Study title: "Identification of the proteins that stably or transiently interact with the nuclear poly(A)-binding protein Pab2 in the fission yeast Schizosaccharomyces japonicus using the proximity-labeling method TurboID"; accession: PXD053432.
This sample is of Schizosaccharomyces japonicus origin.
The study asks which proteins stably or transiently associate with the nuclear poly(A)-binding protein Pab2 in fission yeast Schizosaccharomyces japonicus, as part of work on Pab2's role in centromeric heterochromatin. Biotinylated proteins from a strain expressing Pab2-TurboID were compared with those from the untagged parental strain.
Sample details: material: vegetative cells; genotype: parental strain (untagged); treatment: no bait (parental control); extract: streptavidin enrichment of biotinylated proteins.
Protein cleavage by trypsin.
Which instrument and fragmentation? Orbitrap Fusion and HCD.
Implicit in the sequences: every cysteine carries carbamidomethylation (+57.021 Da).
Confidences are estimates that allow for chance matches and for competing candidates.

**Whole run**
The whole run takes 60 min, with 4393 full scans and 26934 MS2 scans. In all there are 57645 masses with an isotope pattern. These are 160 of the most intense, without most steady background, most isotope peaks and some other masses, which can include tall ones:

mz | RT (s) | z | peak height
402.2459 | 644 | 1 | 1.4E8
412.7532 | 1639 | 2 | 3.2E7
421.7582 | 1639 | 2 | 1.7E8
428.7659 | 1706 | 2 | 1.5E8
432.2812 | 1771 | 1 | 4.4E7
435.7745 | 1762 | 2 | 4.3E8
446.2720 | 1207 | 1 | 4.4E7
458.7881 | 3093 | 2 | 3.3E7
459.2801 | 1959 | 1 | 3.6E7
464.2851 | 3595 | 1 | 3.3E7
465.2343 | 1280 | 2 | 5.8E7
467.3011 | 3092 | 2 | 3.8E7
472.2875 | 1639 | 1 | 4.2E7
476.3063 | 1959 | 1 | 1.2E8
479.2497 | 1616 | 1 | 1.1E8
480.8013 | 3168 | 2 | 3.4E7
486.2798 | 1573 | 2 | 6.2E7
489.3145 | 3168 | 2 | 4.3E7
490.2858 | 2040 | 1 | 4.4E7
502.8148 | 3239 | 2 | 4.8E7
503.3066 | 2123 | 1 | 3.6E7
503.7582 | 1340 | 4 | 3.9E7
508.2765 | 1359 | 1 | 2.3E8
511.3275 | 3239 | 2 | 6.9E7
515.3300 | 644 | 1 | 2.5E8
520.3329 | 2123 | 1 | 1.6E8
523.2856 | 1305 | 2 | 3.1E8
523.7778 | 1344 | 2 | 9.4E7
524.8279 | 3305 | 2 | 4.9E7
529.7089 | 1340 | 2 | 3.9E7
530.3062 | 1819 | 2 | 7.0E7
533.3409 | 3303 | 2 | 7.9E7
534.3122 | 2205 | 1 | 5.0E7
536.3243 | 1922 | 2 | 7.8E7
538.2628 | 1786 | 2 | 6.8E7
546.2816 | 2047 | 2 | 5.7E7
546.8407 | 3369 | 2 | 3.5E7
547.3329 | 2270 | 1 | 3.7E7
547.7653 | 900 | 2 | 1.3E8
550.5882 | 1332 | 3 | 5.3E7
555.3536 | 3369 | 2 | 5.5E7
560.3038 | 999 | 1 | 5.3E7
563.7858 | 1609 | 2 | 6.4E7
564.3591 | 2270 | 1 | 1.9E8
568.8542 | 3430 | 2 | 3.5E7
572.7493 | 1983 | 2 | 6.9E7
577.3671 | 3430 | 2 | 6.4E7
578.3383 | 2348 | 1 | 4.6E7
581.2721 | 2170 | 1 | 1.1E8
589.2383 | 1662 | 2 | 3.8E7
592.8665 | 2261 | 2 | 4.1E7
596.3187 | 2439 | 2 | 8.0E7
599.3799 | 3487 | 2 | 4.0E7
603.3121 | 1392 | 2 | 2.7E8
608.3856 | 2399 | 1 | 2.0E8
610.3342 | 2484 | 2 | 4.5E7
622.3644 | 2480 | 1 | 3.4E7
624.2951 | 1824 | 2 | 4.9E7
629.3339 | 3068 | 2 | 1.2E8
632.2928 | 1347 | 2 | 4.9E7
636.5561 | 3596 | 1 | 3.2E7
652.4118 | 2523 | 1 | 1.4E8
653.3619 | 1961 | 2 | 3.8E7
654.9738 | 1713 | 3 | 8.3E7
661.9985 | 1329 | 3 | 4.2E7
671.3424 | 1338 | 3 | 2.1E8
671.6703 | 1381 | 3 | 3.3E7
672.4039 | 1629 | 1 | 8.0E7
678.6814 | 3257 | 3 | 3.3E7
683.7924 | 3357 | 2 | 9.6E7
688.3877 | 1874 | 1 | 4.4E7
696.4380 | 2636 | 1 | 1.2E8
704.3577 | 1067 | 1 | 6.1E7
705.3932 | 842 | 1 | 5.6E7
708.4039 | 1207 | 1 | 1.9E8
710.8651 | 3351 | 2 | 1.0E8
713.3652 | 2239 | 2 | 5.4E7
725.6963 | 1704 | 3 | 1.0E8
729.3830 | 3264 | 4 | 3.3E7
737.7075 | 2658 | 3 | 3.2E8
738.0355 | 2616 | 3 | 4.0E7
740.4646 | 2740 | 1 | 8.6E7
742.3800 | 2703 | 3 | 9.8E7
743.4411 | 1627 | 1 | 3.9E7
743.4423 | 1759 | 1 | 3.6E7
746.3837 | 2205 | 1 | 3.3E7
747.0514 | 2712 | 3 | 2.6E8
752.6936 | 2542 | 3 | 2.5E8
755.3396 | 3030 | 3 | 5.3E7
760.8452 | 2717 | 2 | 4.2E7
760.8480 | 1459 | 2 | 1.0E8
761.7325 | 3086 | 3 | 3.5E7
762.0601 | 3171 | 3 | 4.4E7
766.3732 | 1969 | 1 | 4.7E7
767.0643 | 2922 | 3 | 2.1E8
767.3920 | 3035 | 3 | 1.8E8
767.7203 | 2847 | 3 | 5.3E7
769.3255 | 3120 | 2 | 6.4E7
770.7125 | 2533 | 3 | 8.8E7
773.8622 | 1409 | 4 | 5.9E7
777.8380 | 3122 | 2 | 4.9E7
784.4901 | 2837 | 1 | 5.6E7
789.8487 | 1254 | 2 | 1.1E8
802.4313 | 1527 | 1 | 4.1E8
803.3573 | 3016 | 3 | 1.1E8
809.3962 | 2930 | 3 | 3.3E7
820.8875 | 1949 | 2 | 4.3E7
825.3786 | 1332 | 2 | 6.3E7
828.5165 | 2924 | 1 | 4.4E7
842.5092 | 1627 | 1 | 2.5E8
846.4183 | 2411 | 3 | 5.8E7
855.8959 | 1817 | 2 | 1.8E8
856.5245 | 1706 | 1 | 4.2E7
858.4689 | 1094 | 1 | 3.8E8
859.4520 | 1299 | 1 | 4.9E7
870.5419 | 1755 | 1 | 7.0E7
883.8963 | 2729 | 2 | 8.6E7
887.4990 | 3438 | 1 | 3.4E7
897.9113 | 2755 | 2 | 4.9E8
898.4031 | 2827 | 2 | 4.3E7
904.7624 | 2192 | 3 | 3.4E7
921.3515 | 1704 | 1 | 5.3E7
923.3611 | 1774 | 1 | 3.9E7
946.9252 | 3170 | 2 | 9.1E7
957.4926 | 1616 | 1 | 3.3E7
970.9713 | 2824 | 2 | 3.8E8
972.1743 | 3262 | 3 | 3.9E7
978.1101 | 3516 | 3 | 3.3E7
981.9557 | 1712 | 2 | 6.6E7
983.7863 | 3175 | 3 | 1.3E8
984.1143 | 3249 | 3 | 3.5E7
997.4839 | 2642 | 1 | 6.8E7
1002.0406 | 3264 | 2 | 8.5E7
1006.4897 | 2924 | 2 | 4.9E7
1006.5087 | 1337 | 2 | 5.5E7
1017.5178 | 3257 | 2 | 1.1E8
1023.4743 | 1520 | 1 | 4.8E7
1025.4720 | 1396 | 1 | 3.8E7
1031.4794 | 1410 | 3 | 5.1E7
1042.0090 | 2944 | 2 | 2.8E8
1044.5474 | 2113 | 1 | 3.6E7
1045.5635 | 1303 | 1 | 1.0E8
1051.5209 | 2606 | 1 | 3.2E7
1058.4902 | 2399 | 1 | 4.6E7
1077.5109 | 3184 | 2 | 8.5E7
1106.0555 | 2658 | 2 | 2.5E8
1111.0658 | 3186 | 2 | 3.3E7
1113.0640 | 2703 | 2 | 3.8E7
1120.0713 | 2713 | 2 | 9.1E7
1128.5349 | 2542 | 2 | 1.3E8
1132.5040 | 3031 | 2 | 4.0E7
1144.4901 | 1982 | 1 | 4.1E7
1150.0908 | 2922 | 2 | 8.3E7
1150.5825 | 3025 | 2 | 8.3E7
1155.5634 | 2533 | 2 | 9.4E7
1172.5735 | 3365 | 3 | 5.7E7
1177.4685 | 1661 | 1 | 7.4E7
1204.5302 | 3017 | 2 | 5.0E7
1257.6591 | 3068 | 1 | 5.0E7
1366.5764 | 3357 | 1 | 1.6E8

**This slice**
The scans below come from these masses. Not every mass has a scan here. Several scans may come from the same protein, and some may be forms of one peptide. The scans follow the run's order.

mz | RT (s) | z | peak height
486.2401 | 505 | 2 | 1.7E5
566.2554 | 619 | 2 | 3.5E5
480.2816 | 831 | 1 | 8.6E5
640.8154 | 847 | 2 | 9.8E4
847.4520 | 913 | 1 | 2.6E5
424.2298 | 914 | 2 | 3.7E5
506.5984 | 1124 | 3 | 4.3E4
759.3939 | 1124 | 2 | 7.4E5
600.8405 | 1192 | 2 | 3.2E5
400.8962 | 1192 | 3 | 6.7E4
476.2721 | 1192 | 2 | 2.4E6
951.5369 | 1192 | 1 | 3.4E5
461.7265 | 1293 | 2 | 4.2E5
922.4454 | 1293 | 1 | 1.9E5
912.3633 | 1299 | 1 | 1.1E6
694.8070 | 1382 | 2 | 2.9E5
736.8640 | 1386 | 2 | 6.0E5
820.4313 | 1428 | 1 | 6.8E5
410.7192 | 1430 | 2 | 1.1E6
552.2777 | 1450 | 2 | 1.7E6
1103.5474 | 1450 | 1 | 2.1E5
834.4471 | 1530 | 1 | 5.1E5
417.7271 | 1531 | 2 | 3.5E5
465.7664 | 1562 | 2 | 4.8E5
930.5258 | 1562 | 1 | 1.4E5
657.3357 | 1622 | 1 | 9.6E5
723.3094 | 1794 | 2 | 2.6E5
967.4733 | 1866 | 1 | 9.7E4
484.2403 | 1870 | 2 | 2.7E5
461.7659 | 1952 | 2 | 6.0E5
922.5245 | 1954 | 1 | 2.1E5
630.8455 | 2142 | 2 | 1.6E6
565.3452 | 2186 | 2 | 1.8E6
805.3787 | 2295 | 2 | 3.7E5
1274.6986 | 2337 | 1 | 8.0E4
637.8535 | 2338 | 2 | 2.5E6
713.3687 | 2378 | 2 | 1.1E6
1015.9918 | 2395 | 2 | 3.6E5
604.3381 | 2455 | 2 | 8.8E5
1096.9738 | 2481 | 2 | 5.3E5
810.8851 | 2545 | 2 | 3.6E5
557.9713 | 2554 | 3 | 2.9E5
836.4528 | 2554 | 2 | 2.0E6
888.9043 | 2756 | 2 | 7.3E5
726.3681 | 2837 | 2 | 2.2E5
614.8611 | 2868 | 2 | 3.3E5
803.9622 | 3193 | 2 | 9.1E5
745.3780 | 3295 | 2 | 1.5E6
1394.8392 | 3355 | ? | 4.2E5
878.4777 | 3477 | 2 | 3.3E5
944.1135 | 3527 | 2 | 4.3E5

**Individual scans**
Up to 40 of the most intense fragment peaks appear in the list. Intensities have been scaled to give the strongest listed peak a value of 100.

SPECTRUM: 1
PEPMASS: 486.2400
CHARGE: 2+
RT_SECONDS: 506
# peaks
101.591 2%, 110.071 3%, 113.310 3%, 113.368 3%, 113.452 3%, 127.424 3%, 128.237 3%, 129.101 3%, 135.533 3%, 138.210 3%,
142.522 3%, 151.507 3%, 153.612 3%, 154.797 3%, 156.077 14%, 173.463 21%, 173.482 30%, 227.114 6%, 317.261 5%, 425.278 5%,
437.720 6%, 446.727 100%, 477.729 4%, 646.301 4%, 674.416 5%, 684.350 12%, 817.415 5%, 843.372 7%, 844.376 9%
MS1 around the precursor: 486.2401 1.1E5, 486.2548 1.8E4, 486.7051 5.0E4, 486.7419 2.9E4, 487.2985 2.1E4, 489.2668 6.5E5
Sequence: KCNATAVAH
Confidence: 0.85
Protein: 40S ribosomal protein S16 (rps16b, B6JYE8)
Peak annotations: y1 = 156.08; y8 = 843.37; y2 = 227.11; b6 = 646.30; precursor-NH3++ = 477.73; H immonium = 110.07

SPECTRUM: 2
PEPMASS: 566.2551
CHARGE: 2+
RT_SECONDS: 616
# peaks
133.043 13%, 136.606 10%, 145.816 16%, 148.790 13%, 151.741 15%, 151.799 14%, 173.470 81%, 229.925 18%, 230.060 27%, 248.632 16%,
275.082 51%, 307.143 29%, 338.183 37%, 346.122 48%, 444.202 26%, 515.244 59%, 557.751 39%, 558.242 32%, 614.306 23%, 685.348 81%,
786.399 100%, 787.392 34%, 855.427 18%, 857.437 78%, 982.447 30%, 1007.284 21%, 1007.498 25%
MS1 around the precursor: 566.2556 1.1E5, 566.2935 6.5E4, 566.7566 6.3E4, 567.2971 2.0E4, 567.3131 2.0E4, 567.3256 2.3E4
Sequence: CNATAVAHCK
Confidence: 0.99
Protein: 40S ribosomal protein S16 (rps16b, B6JYE8)
Peak annotations: y7 = 786.40; y6 = 685.35; y8 = 857.44; y4 = 515.24; b2 = 275.08; b3 = 346.12; precursor-NH3++ = 557.75; y2 = 307.14; y3 = 444.20; y5 = 614.31; a1 = 133.04

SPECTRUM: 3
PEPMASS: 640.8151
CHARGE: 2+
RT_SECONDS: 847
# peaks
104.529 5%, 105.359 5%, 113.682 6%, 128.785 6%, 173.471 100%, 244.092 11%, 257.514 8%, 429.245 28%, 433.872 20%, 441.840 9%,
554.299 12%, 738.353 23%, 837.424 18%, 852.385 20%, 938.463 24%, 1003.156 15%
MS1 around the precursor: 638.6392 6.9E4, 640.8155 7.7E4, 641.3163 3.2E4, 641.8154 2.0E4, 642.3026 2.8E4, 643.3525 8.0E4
Sequence: GADVTVGHDPQGK
Confidence: 0.90
Protein: Hydroxyacid dehydrogenase (gor1, B6JXX0)
Peak annotations: y4 = 429.25; y9 = 938.46; y7 = 738.35; b9 = 852.39; y8 = 837.42; b3 = 244.09

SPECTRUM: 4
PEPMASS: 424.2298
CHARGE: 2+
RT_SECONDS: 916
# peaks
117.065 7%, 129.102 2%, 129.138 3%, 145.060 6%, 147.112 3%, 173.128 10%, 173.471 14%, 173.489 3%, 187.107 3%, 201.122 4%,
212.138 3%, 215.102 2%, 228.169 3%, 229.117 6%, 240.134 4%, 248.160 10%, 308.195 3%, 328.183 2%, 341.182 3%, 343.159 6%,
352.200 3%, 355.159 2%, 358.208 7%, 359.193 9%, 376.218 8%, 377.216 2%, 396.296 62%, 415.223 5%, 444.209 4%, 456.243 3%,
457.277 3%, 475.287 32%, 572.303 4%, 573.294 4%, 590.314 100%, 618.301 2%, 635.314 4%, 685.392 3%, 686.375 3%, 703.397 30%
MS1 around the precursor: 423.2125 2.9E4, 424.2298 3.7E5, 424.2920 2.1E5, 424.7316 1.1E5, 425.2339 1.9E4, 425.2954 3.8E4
Sequence: GSLDVQTK
Confidence: 0.99
Protein: Cell wall protein Ecm33 (ecm33, B6JVD3)
Peak annotations: y5 = 590.31; y4 = 475.29; y6 = 703.40; y2 = 248.16; internal-SL-CO = 173.13; y3-NH3 = 359.19; y3 = 376.22; y3-H2O = 358.21; a2 = 117.07; b2 = 145.06; internal-DVQ = 343.16; internal-LD = 229.12; precursor-H2O++ = 415.22; b3-H2O = 240.13; y5-H2O = 572.30; internal-SL = 201.12; internal-DVQT = 444.21; y4-H2O = 457.28; y6-NH3 = 686.38; y1 = 147.11; internal-LDVQ = 456.24; y6++ = 352.20; y6-H2O = 685.39; internal-DV-CO = 187.11; y1-H2O = 129.10; b4-H2O = 355.16; internal-DV = 215.10; internal-LDV = 328.18

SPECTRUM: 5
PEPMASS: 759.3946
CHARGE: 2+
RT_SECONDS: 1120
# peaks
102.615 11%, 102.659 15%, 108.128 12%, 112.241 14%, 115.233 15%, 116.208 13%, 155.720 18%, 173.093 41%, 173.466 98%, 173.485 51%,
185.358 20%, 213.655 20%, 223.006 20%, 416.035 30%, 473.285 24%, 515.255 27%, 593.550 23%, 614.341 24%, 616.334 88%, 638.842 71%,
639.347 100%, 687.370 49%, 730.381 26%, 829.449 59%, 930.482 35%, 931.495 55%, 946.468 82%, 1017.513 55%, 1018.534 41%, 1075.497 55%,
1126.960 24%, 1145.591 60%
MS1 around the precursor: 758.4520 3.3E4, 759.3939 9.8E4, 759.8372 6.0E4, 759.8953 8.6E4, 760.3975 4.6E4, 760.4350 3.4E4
Sequence: TAVTGASTAAAPAAETK
Confidence: 0.90
Protein: Pho88 family protein (snd302, B6JYW1)
Peak annotations: y6 = 616.33; y13 = 1145.59; y9 = 829.45; y11 = 1017.51; y7 = 687.37; b2 = 173.09; y10 = 930.48

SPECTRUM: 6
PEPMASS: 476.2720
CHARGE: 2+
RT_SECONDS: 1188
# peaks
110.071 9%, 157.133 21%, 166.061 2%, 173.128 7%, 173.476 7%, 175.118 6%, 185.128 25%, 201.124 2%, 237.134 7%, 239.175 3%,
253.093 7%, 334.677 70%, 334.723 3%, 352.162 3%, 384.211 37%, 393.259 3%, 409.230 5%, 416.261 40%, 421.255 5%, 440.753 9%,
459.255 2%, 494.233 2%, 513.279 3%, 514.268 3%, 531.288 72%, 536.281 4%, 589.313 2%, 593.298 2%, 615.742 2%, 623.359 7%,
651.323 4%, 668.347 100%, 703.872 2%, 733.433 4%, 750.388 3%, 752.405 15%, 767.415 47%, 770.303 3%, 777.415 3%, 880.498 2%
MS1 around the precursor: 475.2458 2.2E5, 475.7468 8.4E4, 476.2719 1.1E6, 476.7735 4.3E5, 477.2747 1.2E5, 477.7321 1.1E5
Sequence: ALVHDGLAR
Confidence: 0.99
Protein: 40S ribosomal protein S12 (rps12, B6K3S1)
Peak annotations: y6 = 668.35; y5 = 531.29; y6++ = 334.68; y7 = 767.42; y4 = 416.26; y7++ = 384.21; b2 = 185.13; a2 = 157.13; y8++ = 440.75; H immonium = 110.07; internal-HD = 253.09; internal-VH = 237.13; y1 = 175.12; b4 = 421.26; y6-NH3 = 651.32; b5 = 536.28; internal-VHD = 352.16; a4 = 393.26; y5-H2O = 513.28; y7-NH3 = 750.39; b6 = 593.30; y8 = 880.50

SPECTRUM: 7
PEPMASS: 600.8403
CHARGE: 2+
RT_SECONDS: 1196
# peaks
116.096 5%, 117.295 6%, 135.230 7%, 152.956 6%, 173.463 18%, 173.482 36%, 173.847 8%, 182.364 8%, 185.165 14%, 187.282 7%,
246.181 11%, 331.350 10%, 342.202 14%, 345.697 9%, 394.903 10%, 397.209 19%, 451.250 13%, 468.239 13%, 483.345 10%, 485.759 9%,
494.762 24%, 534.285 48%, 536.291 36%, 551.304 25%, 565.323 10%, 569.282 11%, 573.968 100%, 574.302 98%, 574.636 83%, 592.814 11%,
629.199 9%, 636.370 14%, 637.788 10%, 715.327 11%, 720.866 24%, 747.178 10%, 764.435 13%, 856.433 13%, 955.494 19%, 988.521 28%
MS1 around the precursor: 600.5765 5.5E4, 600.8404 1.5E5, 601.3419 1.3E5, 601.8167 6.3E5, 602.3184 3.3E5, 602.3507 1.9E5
Sequence: VLSHQAGYVVK
Confidence: 0.99
Protein: Adenylosuccinate lyase (ade8, B6K1C5)
Peak annotations: y9 = 988.52; y10++ = 551.30; y9++ = 494.76; b9 = 955.49; a2 = 185.17; y6 = 636.37; y8++ = 451.25; y7 = 764.44; b8 = 856.43; y2 = 246.18; y5 = 565.32; y9-H2O++ = 485.76

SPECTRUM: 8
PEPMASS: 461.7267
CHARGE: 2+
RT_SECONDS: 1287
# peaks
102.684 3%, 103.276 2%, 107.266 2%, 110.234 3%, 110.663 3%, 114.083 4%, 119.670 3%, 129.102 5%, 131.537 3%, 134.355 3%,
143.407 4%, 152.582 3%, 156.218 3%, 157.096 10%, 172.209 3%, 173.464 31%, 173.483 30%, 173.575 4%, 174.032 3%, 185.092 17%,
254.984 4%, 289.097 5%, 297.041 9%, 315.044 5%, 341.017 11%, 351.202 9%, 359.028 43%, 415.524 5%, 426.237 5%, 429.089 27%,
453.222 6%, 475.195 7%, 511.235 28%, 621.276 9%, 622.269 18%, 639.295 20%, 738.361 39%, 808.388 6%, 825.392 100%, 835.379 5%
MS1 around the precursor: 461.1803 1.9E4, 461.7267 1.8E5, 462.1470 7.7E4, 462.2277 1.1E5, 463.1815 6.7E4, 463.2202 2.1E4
Sequence: PSVQCFGK
Confidence: 0.99
Protein: 40S ribosomal protein S16 (rps16b, B6JYE8)
Peak annotations: y7 = 825.39; y6 = 738.36; y4 = 511.24; y5 = 639.30; y5-NH3 = 622.27; b2 = 185.09; a2 = 157.10; y3 = 351.20; internal-SVQC = 475.20; y1-H2O = 129.10; internal-QC = 289.10

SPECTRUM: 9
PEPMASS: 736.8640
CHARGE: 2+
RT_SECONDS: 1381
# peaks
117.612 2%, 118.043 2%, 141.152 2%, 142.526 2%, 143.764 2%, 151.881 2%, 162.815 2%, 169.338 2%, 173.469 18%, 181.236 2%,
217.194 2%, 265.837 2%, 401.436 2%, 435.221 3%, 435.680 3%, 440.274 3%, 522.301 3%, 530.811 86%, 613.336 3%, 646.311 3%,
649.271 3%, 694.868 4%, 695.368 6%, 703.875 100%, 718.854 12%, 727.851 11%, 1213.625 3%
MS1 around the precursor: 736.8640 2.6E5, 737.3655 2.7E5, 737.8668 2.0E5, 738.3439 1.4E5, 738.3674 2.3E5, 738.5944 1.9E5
Sequence: no peptide assigned

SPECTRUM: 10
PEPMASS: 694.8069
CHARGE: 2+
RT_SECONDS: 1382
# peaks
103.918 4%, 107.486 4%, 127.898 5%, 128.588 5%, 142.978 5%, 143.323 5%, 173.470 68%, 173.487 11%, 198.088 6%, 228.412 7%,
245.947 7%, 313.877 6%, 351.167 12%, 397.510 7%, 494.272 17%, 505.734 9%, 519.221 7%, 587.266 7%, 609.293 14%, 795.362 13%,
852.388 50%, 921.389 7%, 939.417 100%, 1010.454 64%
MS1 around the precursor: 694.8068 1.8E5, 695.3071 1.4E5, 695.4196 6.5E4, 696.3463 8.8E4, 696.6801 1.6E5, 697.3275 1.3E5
Sequence: GTGYASGGEDGYVR
Confidence: 0.99
Protein: Eukaryotic translation initiation factor 3 subunit I (sum1, B6K1Q3)
Peak annotations: y9 = 939.42; y10 = 1010.45; y8 = 852.39; y4 = 494.27; y5 = 609.29; y7 = 795.36; y10++ = 505.73; b6-H2O = 519.22; y11++ = 587.27; b3-H2O = 198.09

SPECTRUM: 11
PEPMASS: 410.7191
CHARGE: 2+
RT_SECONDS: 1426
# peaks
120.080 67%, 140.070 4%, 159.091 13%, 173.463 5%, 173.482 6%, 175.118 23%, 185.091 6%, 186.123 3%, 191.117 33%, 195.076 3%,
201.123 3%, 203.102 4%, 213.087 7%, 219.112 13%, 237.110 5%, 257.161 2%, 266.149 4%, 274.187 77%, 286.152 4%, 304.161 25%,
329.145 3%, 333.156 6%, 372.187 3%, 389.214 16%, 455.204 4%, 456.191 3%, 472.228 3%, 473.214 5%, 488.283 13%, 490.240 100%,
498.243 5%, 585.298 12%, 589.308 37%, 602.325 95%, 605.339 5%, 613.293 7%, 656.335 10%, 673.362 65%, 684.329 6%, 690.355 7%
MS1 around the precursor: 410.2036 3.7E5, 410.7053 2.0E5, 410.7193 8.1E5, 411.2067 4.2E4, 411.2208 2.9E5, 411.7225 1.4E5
Sequence: FANVDVR
Confidence: 0.99
Protein: 40S ribosomal protein S16 (rps16b, B6JYE8)
Peak annotations: y5 = 602.33; y2 = 274.19; F immonium = 120.08; y6 = 673.36; a2 = 191.12; y1 = 175.12; y3 = 389.21; b2 = 219.11; y4 = 488.28; y5-NH3 = 585.30; y6-NH3 = 656.34; b3 = 333.16; internal-NVD = 329.15; y3-NH3 = 372.19; y2-NH3 = 257.16

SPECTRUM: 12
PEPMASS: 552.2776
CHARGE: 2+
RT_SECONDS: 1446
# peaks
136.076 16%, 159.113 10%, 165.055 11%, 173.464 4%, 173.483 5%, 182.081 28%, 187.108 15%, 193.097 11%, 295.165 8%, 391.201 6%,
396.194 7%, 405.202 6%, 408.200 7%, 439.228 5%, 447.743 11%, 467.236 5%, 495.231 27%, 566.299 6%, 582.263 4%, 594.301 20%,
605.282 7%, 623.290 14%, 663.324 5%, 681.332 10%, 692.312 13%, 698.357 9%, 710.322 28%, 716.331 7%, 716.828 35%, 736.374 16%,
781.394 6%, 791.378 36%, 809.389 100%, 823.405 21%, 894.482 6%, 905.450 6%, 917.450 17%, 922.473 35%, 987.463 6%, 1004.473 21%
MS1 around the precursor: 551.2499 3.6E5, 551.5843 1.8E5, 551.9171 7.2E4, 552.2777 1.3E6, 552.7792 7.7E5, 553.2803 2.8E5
Sequence: VSGGGHVSQIY
Confidence: 0.99
Protein: 40S ribosomal protein S16 (rps16b, B6JYE8)
Peak annotations: b9 = 809.39; b9-H2O = 791.38; b10 = 922.47; y1 = 182.08; b6 = 495.23; y10 = 1004.47; b7 = 594.30; y9 = 917.45; Y immonium = 136.08; b2 = 187.11; b8 = 681.33; a2 = 159.11; y2 = 295.17; b9-H2O++ = 396.19; b10-NH3 = 905.45; y10-NH3 = 987.46; a10 = 894.48; a9 = 781.39; b9++ = 405.20; b8-H2O = 663.32; a6 = 467.24

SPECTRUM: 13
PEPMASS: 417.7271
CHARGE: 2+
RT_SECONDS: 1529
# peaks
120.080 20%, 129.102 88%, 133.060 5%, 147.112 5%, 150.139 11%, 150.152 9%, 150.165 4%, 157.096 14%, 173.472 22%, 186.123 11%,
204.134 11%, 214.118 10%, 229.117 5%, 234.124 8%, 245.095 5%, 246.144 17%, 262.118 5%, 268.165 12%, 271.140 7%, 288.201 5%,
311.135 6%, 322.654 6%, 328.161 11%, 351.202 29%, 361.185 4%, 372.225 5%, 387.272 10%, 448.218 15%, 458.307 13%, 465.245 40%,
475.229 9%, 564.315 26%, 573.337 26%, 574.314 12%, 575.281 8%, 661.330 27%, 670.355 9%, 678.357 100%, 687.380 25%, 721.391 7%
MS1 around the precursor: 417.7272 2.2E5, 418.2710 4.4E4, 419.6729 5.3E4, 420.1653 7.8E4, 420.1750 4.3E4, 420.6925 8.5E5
Sequence: GVNVNFGK
Confidence: 0.99
Protein: Cell wall protein Ecm33 (ecm33, B6JVD3)
Peak annotations: y6 = 678.36; a2 = 129.10; y4 = 465.25; y3 = 351.20; y6-NH3 = 661.33; y5 = 564.32; F immonium = 120.08; y4-NH3 = 448.22; b2 = 157.10; y2-H2O = 186.12; y2 = 204.13; internal-NVN = 328.16; internal-VN = 214.12; internal-NVNF = 475.23; internal-NF-CO = 234.12; b3 = 271.14; internal-NF = 262.12; y1 = 147.11; internal-VNF = 361.19

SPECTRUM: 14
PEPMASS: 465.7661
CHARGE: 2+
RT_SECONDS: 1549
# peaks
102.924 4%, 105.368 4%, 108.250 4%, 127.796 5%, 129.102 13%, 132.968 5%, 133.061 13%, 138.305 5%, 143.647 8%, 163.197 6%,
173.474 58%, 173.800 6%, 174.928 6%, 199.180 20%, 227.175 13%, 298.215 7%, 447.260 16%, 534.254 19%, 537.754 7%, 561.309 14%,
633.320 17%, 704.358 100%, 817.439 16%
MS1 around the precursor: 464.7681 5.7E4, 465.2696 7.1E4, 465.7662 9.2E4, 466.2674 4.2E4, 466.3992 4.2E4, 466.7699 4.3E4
Sequence: LLAVTEER
Confidence: 0.99
Protein: Eukaryotic translation initiation factor 3 subunit I (sum1, B6K1Q3)
Peak annotations: y6 = 704.36; a2 = 199.18; y4 = 534.25; y5 = 633.32; y7 = 817.44; b2 = 227.18; b3 = 298.22

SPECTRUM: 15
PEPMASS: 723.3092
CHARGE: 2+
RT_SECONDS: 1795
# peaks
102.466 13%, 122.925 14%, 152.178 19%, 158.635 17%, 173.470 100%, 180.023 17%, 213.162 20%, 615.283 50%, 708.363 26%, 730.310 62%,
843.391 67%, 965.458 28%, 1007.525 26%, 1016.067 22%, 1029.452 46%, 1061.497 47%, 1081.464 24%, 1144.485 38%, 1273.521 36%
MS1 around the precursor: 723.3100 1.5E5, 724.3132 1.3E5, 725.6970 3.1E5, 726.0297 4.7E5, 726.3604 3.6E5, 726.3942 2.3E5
Sequence: ATEDGELDFSSM[Oxidation]K
Confidence: 0.99
Protein: Translation initiation factor eIF2 beta subunit (tif212, B6K8C5)
Peak annotations: y7 = 843.39; y6 = 730.31; y5 = 615.28; y9 = 1029.45; y10 = 1144.49; y11 = 1273.52; y9-CH4SO = 965.46

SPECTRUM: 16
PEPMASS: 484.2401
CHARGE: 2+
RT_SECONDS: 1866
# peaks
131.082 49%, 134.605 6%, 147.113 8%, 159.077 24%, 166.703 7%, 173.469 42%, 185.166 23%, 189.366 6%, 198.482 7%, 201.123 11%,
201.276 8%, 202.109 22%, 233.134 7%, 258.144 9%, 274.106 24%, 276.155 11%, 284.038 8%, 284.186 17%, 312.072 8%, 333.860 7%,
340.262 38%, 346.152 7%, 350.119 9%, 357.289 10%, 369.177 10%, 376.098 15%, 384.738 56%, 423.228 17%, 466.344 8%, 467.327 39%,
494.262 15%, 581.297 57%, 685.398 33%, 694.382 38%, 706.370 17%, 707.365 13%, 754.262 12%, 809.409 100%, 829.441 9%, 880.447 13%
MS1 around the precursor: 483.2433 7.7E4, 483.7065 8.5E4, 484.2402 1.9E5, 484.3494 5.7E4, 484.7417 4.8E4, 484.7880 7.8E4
Sequence: SADLSAFEK
Confidence: 0.99
Protein: Translation initiation factor eIF2 beta subunit (tif212, B6K8C5)
Peak annotations: y7 = 809.41; y5 = 581.30; a2 = 131.08; y6 = 694.38; b2 = 159.08; b3 = 274.11; y3 = 423.23; y4 = 494.26; y8 = 880.45; y2 = 276.16; internal-LS = 201.12; b4-H2O = 369.18; y2-H2O = 258.14; y1 = 147.11

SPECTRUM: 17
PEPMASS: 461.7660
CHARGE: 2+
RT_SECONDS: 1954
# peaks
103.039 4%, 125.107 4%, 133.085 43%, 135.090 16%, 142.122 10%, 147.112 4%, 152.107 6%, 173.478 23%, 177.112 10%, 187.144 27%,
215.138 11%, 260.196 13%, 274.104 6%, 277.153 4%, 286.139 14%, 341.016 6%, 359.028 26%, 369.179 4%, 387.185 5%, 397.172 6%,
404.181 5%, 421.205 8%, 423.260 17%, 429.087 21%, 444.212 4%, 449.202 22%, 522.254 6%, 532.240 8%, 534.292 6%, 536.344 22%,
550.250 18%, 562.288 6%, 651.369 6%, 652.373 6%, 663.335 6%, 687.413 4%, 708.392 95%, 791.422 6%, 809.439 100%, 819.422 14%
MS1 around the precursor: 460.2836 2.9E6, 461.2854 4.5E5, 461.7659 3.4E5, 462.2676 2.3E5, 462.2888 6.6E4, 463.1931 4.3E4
Sequence: LTGDLYIK
Confidence: 0.99
Protein: Cell wall protein Ecm33 (ecm33, B6JVD3)
Peak annotations: y7 = 809.44; y6 = 708.39; a2 = 187.14; internal-GDLY = 449.20; y4 = 536.34; y3 = 423.26; internal-GDL = 286.14; y2 = 260.20; b2 = 215.14; y5 = 651.37; b6 = 663.34; internal-TGD = 274.10; y7-H2O = 791.42; b4 = 387.19; b4-H2O = 369.18; internal-LY = 277.15; y1 = 147.11

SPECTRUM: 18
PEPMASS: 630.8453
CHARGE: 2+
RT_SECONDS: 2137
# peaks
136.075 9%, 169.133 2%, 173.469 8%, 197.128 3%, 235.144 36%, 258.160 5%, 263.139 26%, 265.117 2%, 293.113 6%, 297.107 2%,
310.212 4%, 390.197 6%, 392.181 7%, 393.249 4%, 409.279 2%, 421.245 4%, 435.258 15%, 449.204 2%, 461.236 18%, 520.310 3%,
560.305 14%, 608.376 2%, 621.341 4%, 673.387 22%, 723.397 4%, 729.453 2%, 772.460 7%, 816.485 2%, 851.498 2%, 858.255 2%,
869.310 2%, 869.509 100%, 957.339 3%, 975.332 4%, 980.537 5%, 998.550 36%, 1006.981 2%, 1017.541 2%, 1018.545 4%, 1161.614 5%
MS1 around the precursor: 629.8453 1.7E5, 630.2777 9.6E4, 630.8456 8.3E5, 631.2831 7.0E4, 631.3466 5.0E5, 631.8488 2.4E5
Sequence: VYEPVLVAGADK
Confidence: 0.99
Protein: 40S ribosomal protein S16 (rps16b, B6JYE8)
Peak annotations: y9 = 869.51; a2 = 235.14; y10 = 998.55; b2 = 263.14; y7 = 673.39; y5 = 461.24; y9++ = 435.26; y6 = 560.31; Y immonium = 136.08; y8 = 772.46; b3 = 392.18; internal-YE = 293.11; y4 = 390.20; y10-H2O = 980.54; y11 = 1161.61; internal-PVL = 310.21; internal-PV = 197.13; internal-PV-CO = 169.13; internal-PVLV = 409.28; y9-H2O = 851.50; internal-YE-CO = 265.12

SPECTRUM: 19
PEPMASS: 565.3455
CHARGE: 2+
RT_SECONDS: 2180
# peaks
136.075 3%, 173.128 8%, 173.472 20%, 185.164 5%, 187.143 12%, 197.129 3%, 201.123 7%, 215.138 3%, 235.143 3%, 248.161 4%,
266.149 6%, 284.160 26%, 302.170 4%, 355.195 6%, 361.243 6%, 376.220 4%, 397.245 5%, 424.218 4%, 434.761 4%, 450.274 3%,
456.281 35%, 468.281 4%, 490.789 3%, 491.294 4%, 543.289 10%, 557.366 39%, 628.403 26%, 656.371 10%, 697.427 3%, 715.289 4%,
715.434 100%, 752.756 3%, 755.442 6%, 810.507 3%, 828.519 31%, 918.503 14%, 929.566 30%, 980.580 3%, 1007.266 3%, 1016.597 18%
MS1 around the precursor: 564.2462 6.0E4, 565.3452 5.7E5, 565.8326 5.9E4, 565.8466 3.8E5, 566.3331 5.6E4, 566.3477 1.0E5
Sequence: LSTLSAPVLTK
Confidence: 0.99
Protein: Cell wall protein Ecm33 (ecm33, B6JVD3)
Peak annotations: y7 = 715.43; y5 = 557.37; y9-H2O++ = 456.28; y8 = 828.52; y9 = 929.57; b3-H2O = 284.16; y6 = 628.40; y10 = 1016.60; internal-TL-CO = 187.14; a2 = 173.13; b2 = 201.12; y3 = 361.24; internal-SAPV = 355.20; b4-H2O = 397.25; b3 = 302.17; y2 = 248.16; internal-TL = 215.14; internal-PV = 197.13; y7-H2O = 697.43; y8-H2O = 810.51

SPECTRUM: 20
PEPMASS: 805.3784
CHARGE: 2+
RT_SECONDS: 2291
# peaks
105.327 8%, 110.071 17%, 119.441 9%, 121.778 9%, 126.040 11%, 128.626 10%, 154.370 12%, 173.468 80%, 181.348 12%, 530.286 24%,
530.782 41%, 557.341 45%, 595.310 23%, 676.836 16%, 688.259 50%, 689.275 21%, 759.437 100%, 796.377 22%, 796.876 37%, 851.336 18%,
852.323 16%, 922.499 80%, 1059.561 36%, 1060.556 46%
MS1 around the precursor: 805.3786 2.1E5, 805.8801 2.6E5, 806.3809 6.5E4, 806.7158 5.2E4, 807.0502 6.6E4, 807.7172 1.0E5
Sequence: [Acetyl]-SEYEHYTTPLTAR
Confidence: 0.90
Protein: Adenylosuccinate lyase (ade8, B6K1C5)
Peak annotations: y7 = 759.44; y8 = 922.50; b5 = 688.26; y9 M+1 = 1060.56; y5 = 557.34; precursor-H2O++ M+1 = 796.88; y9 = 1059.56; y9++ = 530.29; precursor-H2O++ = 796.38; H immonium = 110.07

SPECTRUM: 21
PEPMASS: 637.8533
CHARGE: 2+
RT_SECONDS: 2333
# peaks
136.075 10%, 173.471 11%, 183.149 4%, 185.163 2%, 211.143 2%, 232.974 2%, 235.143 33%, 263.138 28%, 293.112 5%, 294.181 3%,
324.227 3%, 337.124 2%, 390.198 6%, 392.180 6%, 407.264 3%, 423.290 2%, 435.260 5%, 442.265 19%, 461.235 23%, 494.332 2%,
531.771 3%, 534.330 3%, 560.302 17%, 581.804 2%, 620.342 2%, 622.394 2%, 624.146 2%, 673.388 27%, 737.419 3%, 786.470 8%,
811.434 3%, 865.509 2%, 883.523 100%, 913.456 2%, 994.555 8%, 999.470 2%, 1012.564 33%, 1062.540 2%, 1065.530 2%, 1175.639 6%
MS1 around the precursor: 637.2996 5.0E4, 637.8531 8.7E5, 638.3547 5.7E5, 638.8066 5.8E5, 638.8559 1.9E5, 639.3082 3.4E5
Sequence: VYEPILVAGADK
Confidence: 0.99
Protein: a variant or close relative of 40S ribosomal protein S16 (rps16b, B6JYE8)
Peak annotations: y9 = 883.52; y10 = 1012.56; a2 = 235.14; b2 = 263.14; y7 = 673.39; y5 = 461.24; y9++ = 442.27; y6 = 560.30; Y immonium = 136.08; y10-H2O = 994.56; y8 = 786.47; b3 = 392.18; y4 = 390.20; internal-YE = 293.11; internal-PI-CO = 183.15; internal-PIL = 324.23; internal-PI = 211.14; internal-PILVA = 494.33; y9-H2O = 865.51

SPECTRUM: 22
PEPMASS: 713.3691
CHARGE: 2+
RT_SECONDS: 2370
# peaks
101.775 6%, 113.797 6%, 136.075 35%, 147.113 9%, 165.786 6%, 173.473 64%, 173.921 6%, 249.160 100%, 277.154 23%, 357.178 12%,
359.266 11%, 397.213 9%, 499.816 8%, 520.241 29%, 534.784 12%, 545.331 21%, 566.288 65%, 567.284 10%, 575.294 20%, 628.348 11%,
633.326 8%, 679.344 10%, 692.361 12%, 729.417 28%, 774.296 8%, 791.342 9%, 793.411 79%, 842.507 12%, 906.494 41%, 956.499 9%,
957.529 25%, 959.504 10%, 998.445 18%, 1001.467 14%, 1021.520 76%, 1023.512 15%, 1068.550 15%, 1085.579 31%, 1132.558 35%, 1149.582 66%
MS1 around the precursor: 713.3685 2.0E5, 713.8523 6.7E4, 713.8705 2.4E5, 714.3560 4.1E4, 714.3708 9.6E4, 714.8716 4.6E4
Sequence: YIQDITM[Oxidation]ADLVK
Confidence: 0.99
Protein: Cell wall protein Ecm33 (ecm33, B6JVD3)
Peak annotations: a2 = 249.16; y7 = 793.41; y9 = 1021.52; y10 = 1149.58; y10-H2O++ = 566.29; y8 = 906.49; Y immonium = 136.08; y10-NH3 = 1132.56; y10-CH4SO = 1085.58; b4 = 520.24; y7-CH4SO = 729.42; y9-CH4SO = 957.53; b2 = 277.15; y5 = 545.33; y10++ = 575.29; internal-IQD = 357.18; y6 = 692.36; y3 = 359.27; y7++ = 397.21; y1 = 147.11; b5 = 633.33

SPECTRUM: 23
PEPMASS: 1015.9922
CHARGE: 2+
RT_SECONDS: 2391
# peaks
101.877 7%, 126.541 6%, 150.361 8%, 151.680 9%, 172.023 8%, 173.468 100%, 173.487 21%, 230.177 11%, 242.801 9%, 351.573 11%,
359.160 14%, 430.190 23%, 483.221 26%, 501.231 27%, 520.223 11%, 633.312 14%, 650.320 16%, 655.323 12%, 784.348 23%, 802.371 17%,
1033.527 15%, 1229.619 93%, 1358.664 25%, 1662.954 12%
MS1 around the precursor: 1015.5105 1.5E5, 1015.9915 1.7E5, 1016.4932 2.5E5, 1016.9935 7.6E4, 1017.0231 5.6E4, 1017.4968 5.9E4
Sequence: SEAAAAATEPVTEAEVDELK
Confidence: 0.90
Protein: Translation initiation factor eIF2 beta subunit (tif212, B6K8C5)
Peak annotations: y11 = 1229.62; b6 = 501.23; b6-H2O = 483.22; y12 = 1358.66; b9-H2O = 784.35; b5 = 430.19; b9 = 802.37; b4 = 359.16

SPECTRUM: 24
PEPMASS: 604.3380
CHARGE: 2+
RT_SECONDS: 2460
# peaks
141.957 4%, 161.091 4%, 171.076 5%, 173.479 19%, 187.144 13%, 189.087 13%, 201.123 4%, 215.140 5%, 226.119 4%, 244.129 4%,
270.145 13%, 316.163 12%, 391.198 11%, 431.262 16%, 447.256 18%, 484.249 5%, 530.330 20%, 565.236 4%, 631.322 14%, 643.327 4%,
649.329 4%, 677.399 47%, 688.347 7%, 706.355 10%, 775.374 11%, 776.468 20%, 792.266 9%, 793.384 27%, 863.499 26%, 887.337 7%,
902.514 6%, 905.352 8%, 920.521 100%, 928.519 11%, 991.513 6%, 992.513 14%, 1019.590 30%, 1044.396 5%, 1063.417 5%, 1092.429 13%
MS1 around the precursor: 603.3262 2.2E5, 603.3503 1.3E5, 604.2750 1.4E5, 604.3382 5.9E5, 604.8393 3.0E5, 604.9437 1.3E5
Sequence: STVGSVFVGNLK
Confidence: 0.99
Protein: Cell wall protein Ecm33 (ecm33, B6JVD3)
Peak annotations: y9 = 920.52; y6 = 677.40; y10 = 1019.59; y8 = 863.50; y5 = 530.33; y7 = 776.47; y4 = 431.26; b3-H2O = 270.15; b2 = 189.09; internal-GSVF = 391.20; y9-H2O = 902.51; b2-H2O = 171.08; internal-VGS-H2O = 226.12; internal-TV = 201.12; internal-VGS = 244.13; a2 = 161.09

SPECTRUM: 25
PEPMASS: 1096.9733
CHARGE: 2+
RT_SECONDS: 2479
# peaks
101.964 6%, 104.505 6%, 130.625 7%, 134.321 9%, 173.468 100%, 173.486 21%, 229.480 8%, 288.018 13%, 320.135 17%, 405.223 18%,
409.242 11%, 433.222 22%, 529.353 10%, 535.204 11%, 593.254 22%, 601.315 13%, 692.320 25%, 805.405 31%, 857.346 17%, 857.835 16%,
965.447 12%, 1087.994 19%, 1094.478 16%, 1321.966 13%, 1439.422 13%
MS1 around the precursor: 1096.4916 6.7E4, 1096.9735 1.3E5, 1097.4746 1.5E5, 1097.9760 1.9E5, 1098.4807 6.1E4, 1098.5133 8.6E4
Sequence: [Gln->pyro-Glu]-QAHLCVLCESCDQEAYVK
Confidence: 0.99
Protein: 40S ribosomal protein S12 (rps12, B6K3S1)
Peak annotations: b7 = 805.41; b6 = 692.32; b4 = 433.22; b5 = 593.25; a4 = 405.22; b3 = 320.14; b14++ = 857.35; b9 = 1094.48; b8 = 965.45; y3 = 409.24

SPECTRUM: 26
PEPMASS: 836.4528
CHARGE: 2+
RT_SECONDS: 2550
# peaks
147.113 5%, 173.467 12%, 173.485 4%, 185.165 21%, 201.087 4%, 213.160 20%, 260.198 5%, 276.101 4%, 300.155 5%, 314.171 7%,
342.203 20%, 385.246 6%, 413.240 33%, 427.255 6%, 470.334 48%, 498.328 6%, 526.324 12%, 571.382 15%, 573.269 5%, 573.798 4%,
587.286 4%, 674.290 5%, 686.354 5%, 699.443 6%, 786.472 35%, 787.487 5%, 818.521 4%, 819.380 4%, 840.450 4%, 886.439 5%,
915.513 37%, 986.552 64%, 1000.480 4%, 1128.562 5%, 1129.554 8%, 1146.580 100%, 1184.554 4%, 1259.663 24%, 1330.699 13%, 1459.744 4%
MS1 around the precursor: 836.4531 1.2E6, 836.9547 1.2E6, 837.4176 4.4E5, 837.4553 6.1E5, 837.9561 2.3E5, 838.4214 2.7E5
Sequence: LVEALCAESQTPLIK
Confidence: 0.99
Protein: 40S ribosomal protein S12 (rps12, B6K3S1)
Peak annotations: y10 = 1146.58; y9 = 986.55; y4 = 470.33; y8 = 915.51; y7 = 786.47; b4 = 413.24; y11 = 1259.66; a2 = 185.17; b2 = 213.16; b3 = 342.20; y5 = 571.38; y12 = 1330.70; b5 = 526.32; y10-NH3 = 1129.55; internal-EAL = 314.17; a5 = 498.33; a4 = 385.25; y6 = 699.44; internal-VEA = 300.16; y1 = 147.11; b6 = 686.35; y2 = 260.20; b8 = 886.44; y10-H2O = 1128.56; y13 = 1459.74; internal-EA = 201.09; y10++ = 573.80; b11-H2O = 1184.55

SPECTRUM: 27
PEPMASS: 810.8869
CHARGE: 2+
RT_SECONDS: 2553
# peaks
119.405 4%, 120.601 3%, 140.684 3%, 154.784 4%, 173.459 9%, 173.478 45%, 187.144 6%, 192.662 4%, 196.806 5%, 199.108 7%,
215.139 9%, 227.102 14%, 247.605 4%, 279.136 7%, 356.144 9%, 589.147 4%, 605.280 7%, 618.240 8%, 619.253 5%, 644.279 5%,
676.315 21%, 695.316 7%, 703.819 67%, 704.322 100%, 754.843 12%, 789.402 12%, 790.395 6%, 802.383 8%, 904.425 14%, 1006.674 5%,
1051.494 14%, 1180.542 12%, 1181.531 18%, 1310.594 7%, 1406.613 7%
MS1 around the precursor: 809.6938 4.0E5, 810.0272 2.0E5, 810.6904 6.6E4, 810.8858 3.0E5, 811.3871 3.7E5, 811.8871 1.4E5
Sequence: ITPEEFDIAAEEEK
Confidence: 0.99
Protein: Adenylosuccinate lyase (ade8, B6K1C5)
Peak annotations: y12++ M+1 = 704.32; y12++ = 703.82; y6 = 676.32; y8 = 904.43; y9 = 1051.49; y10 = 1180.54; y7 = 789.40; internal-PEE = 356.14; b2 = 215.14; internal-PEEFD = 618.24; y5 = 605.28; a2 = 187.14

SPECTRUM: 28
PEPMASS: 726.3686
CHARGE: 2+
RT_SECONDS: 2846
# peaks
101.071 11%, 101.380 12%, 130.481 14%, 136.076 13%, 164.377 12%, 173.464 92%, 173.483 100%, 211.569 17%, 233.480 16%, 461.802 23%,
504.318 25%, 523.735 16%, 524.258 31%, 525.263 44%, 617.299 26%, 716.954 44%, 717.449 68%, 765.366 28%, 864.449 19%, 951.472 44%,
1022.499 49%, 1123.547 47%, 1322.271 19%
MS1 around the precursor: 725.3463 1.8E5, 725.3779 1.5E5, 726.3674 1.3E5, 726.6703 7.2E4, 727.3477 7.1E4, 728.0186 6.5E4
Sequence: SLQTASVQWFER
Confidence: 0.90
Protein: Adenylosuccinate lyase (ade8, B6K1C5)
Peak annotations: y8 = 1022.50; y9 = 1123.55; y7 = 951.47; y5 = 765.37; y10-H2O++ = 617.30; y6 = 864.45; Q immonium = 101.07

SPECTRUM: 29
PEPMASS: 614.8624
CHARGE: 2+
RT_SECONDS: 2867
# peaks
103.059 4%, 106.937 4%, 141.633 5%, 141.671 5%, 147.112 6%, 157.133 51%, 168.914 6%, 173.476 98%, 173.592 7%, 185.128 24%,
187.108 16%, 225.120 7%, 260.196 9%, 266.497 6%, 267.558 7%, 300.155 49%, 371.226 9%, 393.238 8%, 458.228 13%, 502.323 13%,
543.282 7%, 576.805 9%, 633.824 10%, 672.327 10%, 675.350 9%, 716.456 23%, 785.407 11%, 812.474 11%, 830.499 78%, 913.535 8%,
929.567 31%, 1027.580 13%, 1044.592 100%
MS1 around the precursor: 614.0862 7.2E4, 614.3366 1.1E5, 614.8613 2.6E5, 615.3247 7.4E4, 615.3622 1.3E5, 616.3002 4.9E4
Sequence: ALDVNTLEIIK
Confidence: 0.99
Protein: Eukaryotic translation initiation factor 3 subunit I (sum1, B6K1Q3)
Peak annotations: y9 = 1044.59; y7 = 830.50; a2 = 157.13; b3 = 300.16; y8 = 929.57; b2 = 185.13; y6 = 716.46; internal-NTLE = 458.23; y4 = 502.32; y2 = 260.20; y1 = 147.11

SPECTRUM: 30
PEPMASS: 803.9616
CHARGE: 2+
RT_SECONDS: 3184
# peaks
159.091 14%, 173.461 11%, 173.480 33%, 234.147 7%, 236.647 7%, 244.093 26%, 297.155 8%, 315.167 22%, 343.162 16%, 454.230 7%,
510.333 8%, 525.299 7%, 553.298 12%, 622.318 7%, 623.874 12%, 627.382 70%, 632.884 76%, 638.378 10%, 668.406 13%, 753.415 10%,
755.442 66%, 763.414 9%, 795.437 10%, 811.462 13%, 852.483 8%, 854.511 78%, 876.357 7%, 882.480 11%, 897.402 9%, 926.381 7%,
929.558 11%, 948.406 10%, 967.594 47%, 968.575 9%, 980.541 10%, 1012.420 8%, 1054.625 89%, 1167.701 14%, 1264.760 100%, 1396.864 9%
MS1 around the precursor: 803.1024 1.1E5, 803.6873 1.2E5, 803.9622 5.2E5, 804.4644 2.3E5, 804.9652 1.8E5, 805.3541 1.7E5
Sequence: VN[Deamidated]GAPLSLVQPEILR
Confidence: 0.98
Protein: 40S ribosomal protein S16 (rps16b, B6JYE8)
Peak annotations: y11 = 1264.76; y9 = 1054.63; y7 = 854.51; y11++ = 632.88; y5 = 627.38; y6 = 755.44; y8 = 967.59; internal-N[Deamidated]GA = 244.09; a4 = 315.17; b4 = 343.16; y10 = 1167.70; y12++ = 668.41; b6 = 553.30; y11-H2O++ = 623.87; b10 = 980.54; b8 = 753.42; b9 = 852.48; internal-PLSLV = 510.33; internal-VQPE = 454.23; a6 = 525.30; b7-H2O = 622.32

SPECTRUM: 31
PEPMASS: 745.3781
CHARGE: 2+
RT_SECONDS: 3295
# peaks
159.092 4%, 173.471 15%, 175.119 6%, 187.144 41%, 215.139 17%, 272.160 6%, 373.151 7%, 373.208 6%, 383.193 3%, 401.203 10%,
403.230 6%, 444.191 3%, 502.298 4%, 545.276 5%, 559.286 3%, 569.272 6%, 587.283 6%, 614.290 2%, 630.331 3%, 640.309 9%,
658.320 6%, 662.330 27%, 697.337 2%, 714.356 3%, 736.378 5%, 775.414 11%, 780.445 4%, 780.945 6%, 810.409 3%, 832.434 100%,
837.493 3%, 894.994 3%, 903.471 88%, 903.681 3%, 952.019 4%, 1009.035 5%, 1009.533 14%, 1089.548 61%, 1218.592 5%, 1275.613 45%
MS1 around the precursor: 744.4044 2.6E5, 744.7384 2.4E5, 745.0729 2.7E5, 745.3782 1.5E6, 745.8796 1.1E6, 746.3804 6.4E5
Sequence: TLGEWAGLCVLDR
Confidence: 0.99
Protein: 40S ribosomal protein S12 (rps12, B6K3S1)
Peak annotations: y7 = 832.43; y8 = 903.47; y9 = 1089.55; y11 = 1275.61; a2 = 187.14; y5 = 662.33; b2 = 215.14; y6 = 775.41; b4 = 401.20; b6-H2O = 640.31; internal-GEW = 373.15; b3 = 272.16; b6 = 658.32; b5 = 587.28; y1 = 175.12; a4 = 373.21; b5-H2O = 569.27; y3 = 403.23; precursor-H2O++ = 736.38; y9++ = 545.28; y10 = 1218.59; y4 = 502.30; W immonium = 159.09; a5 = 559.29; b4-H2O = 383.19; b8-H2O = 810.41

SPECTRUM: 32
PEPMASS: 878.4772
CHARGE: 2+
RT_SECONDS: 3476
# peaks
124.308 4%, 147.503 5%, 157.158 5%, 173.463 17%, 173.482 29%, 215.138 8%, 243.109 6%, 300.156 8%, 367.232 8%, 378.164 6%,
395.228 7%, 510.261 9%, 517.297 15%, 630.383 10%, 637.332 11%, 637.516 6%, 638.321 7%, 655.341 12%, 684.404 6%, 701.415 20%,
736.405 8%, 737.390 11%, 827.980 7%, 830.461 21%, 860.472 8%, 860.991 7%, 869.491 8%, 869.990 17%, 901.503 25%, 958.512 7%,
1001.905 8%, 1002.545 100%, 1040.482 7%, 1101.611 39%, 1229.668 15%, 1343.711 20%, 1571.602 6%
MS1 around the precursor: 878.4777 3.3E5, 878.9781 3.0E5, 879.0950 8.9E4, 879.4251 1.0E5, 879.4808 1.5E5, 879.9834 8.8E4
Sequence: ELGLNQVTAEAIEQLK
Confidence: 0.99
Protein: Adenylosuccinate lyase (ade8, B6K1C5)
Peak annotations: y9 = 1002.55; y10 = 1101.61; y8 = 901.50; y7 = 830.46; y6 = 701.42; y12 = 1343.71; y11 = 1229.67; y4 = 517.30; b6 = 655.34; b7-NH3 = 737.39; b6-H2O = 637.33; y5 = 630.38; b5-NH3 = 510.26; b3 = 300.16; a2 = 215.14; b7-H2O = 736.41; b4-H2O = 395.23; b6-NH3 = 638.32; internal-NQ = 243.11

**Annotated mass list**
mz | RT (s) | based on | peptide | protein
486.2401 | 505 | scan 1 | KCNATAVAH | rps16b
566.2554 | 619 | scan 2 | CNATAVAHCK | rps16b
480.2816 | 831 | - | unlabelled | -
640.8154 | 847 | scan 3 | GADVTVGHDPQGK | gor1
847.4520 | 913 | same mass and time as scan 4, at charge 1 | GSLDVQTK | ecm33
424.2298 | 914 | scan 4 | GSLDVQTK | ecm33
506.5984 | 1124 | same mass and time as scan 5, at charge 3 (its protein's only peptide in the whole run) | TAVTGASTAAAPAAETK | snd302 (rests on one peptide)
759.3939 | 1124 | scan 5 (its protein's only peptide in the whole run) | TAVTGASTAAAPAAETK | snd302 (rests on one peptide)
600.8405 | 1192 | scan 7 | VLSHQAGYVVK | ade8
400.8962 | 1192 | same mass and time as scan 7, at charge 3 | VLSHQAGYVVK | ade8
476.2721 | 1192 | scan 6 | ALVHDGLAR | rps12
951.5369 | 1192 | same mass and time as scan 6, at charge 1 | ALVHDGLAR | rps12
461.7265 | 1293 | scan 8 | PSVQCFGK | rps16b
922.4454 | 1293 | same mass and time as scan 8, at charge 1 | PSVQCFGK | rps16b
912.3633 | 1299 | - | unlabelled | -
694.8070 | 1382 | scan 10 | GTGYASGGEDGYVR | sum1
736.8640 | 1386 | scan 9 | unlabelled | -
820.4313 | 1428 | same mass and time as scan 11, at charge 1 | FANVDVR | rps16b
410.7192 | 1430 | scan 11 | FANVDVR | rps16b
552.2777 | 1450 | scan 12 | VSGGGHVSQIY | rps16b
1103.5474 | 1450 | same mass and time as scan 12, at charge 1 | VSGGGHVSQIY | rps16b
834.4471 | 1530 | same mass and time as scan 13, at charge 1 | GVNVNFGK | ecm33
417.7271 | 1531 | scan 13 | GVNVNFGK | ecm33
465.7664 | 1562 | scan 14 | LLAVTEER | sum1
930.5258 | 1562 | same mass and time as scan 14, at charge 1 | LLAVTEER | sum1
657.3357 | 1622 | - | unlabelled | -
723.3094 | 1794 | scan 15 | ATEDGELDFSSM[Oxidation]K | tif212
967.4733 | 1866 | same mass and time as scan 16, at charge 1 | SADLSAFEK | tif212
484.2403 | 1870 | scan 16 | SADLSAFEK | tif212
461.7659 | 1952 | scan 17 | LTGDLYIK | ecm33
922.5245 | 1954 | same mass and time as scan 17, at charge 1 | LTGDLYIK | ecm33
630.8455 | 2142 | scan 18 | VYEPVLVAGADK | rps16b
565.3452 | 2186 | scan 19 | LSTLSAPVLTK | ecm33
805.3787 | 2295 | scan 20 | [Acetyl]-SEYEHYTTPLTAR | ade8
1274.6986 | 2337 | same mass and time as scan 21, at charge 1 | VYEPILVAGADK | a variant or close relative of rps16b
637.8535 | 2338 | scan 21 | VYEPILVAGADK | a variant or close relative of rps16b
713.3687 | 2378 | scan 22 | YIQDITM[Oxidation]ADLVK | ecm33
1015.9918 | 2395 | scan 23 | SEAAAAATEPVTEAEVDELK | tif212
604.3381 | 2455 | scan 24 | STVGSVFVGNLK | ecm33
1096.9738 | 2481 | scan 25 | [Gln->pyro-Glu]-QAHLCVLCESCDQEAYVK | rps12
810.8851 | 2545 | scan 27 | ITPEEFDIAAEEEK | ade8
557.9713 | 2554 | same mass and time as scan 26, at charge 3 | LVEALCAESQTPLIK | rps12
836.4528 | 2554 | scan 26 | LVEALCAESQTPLIK | rps12
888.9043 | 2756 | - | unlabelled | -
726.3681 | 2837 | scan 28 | SLQTASVQWFER | ade8
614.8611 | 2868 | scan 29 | ALDVNTLEIIK | sum1
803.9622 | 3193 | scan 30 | VN[Deamidated]GAPLSLVQPEILR | rps16b
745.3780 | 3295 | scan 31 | TLGEWAGLCVLDR | rps12
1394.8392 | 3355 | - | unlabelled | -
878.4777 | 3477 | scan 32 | ELGLNQVTAEAIEQLK | ade8
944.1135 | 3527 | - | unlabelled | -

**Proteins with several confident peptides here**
- Scans 1, 2, 8, 11, 12, 18, 21 and 30: 8 peptides of 40S ribosomal protein S16 (rps16b, B6JYE8) or of its close relatives.
- Scans 4, 13, 17, 19, 22 and 24: 6 peptides of Cell wall protein Ecm33 (ecm33, B6JVD3). These scans cover residues 49-56, 109-119, 174-185, 197-204, 214-225 and 318-325 of its 424 residues.
- Scans 6, 25, 26 and 31: 4 peptides of 40S ribosomal protein S12 (rps12, B6K3S1). These scans cover residues 41-49, 62-94 and 100-112 of its 146 residues.
- Scans 7, 20, 27, 28 and 32: 5 peptides of Adenylosuccinate lyase (ade8, B6K1C5). These scans cover residues 2-14, 46-61, 66-79, 315-326 and 402-412 of its 482 residues.
- Scans 10, 14 and 29: 3 peptides of Eukaryotic translation initiation factor 3 subunit I (sum1, B6K1Q3). These scans cover residues 108-115, 217-227 and 300-313 of its 328 residues.
- Scans 15, 16 and 23: 3 peptides of Translation initiation factor eIF2 beta subunit (tif212, B6K8C5). These scans cover residues 55-74, 100-112 and 120-128 of its 316 residues.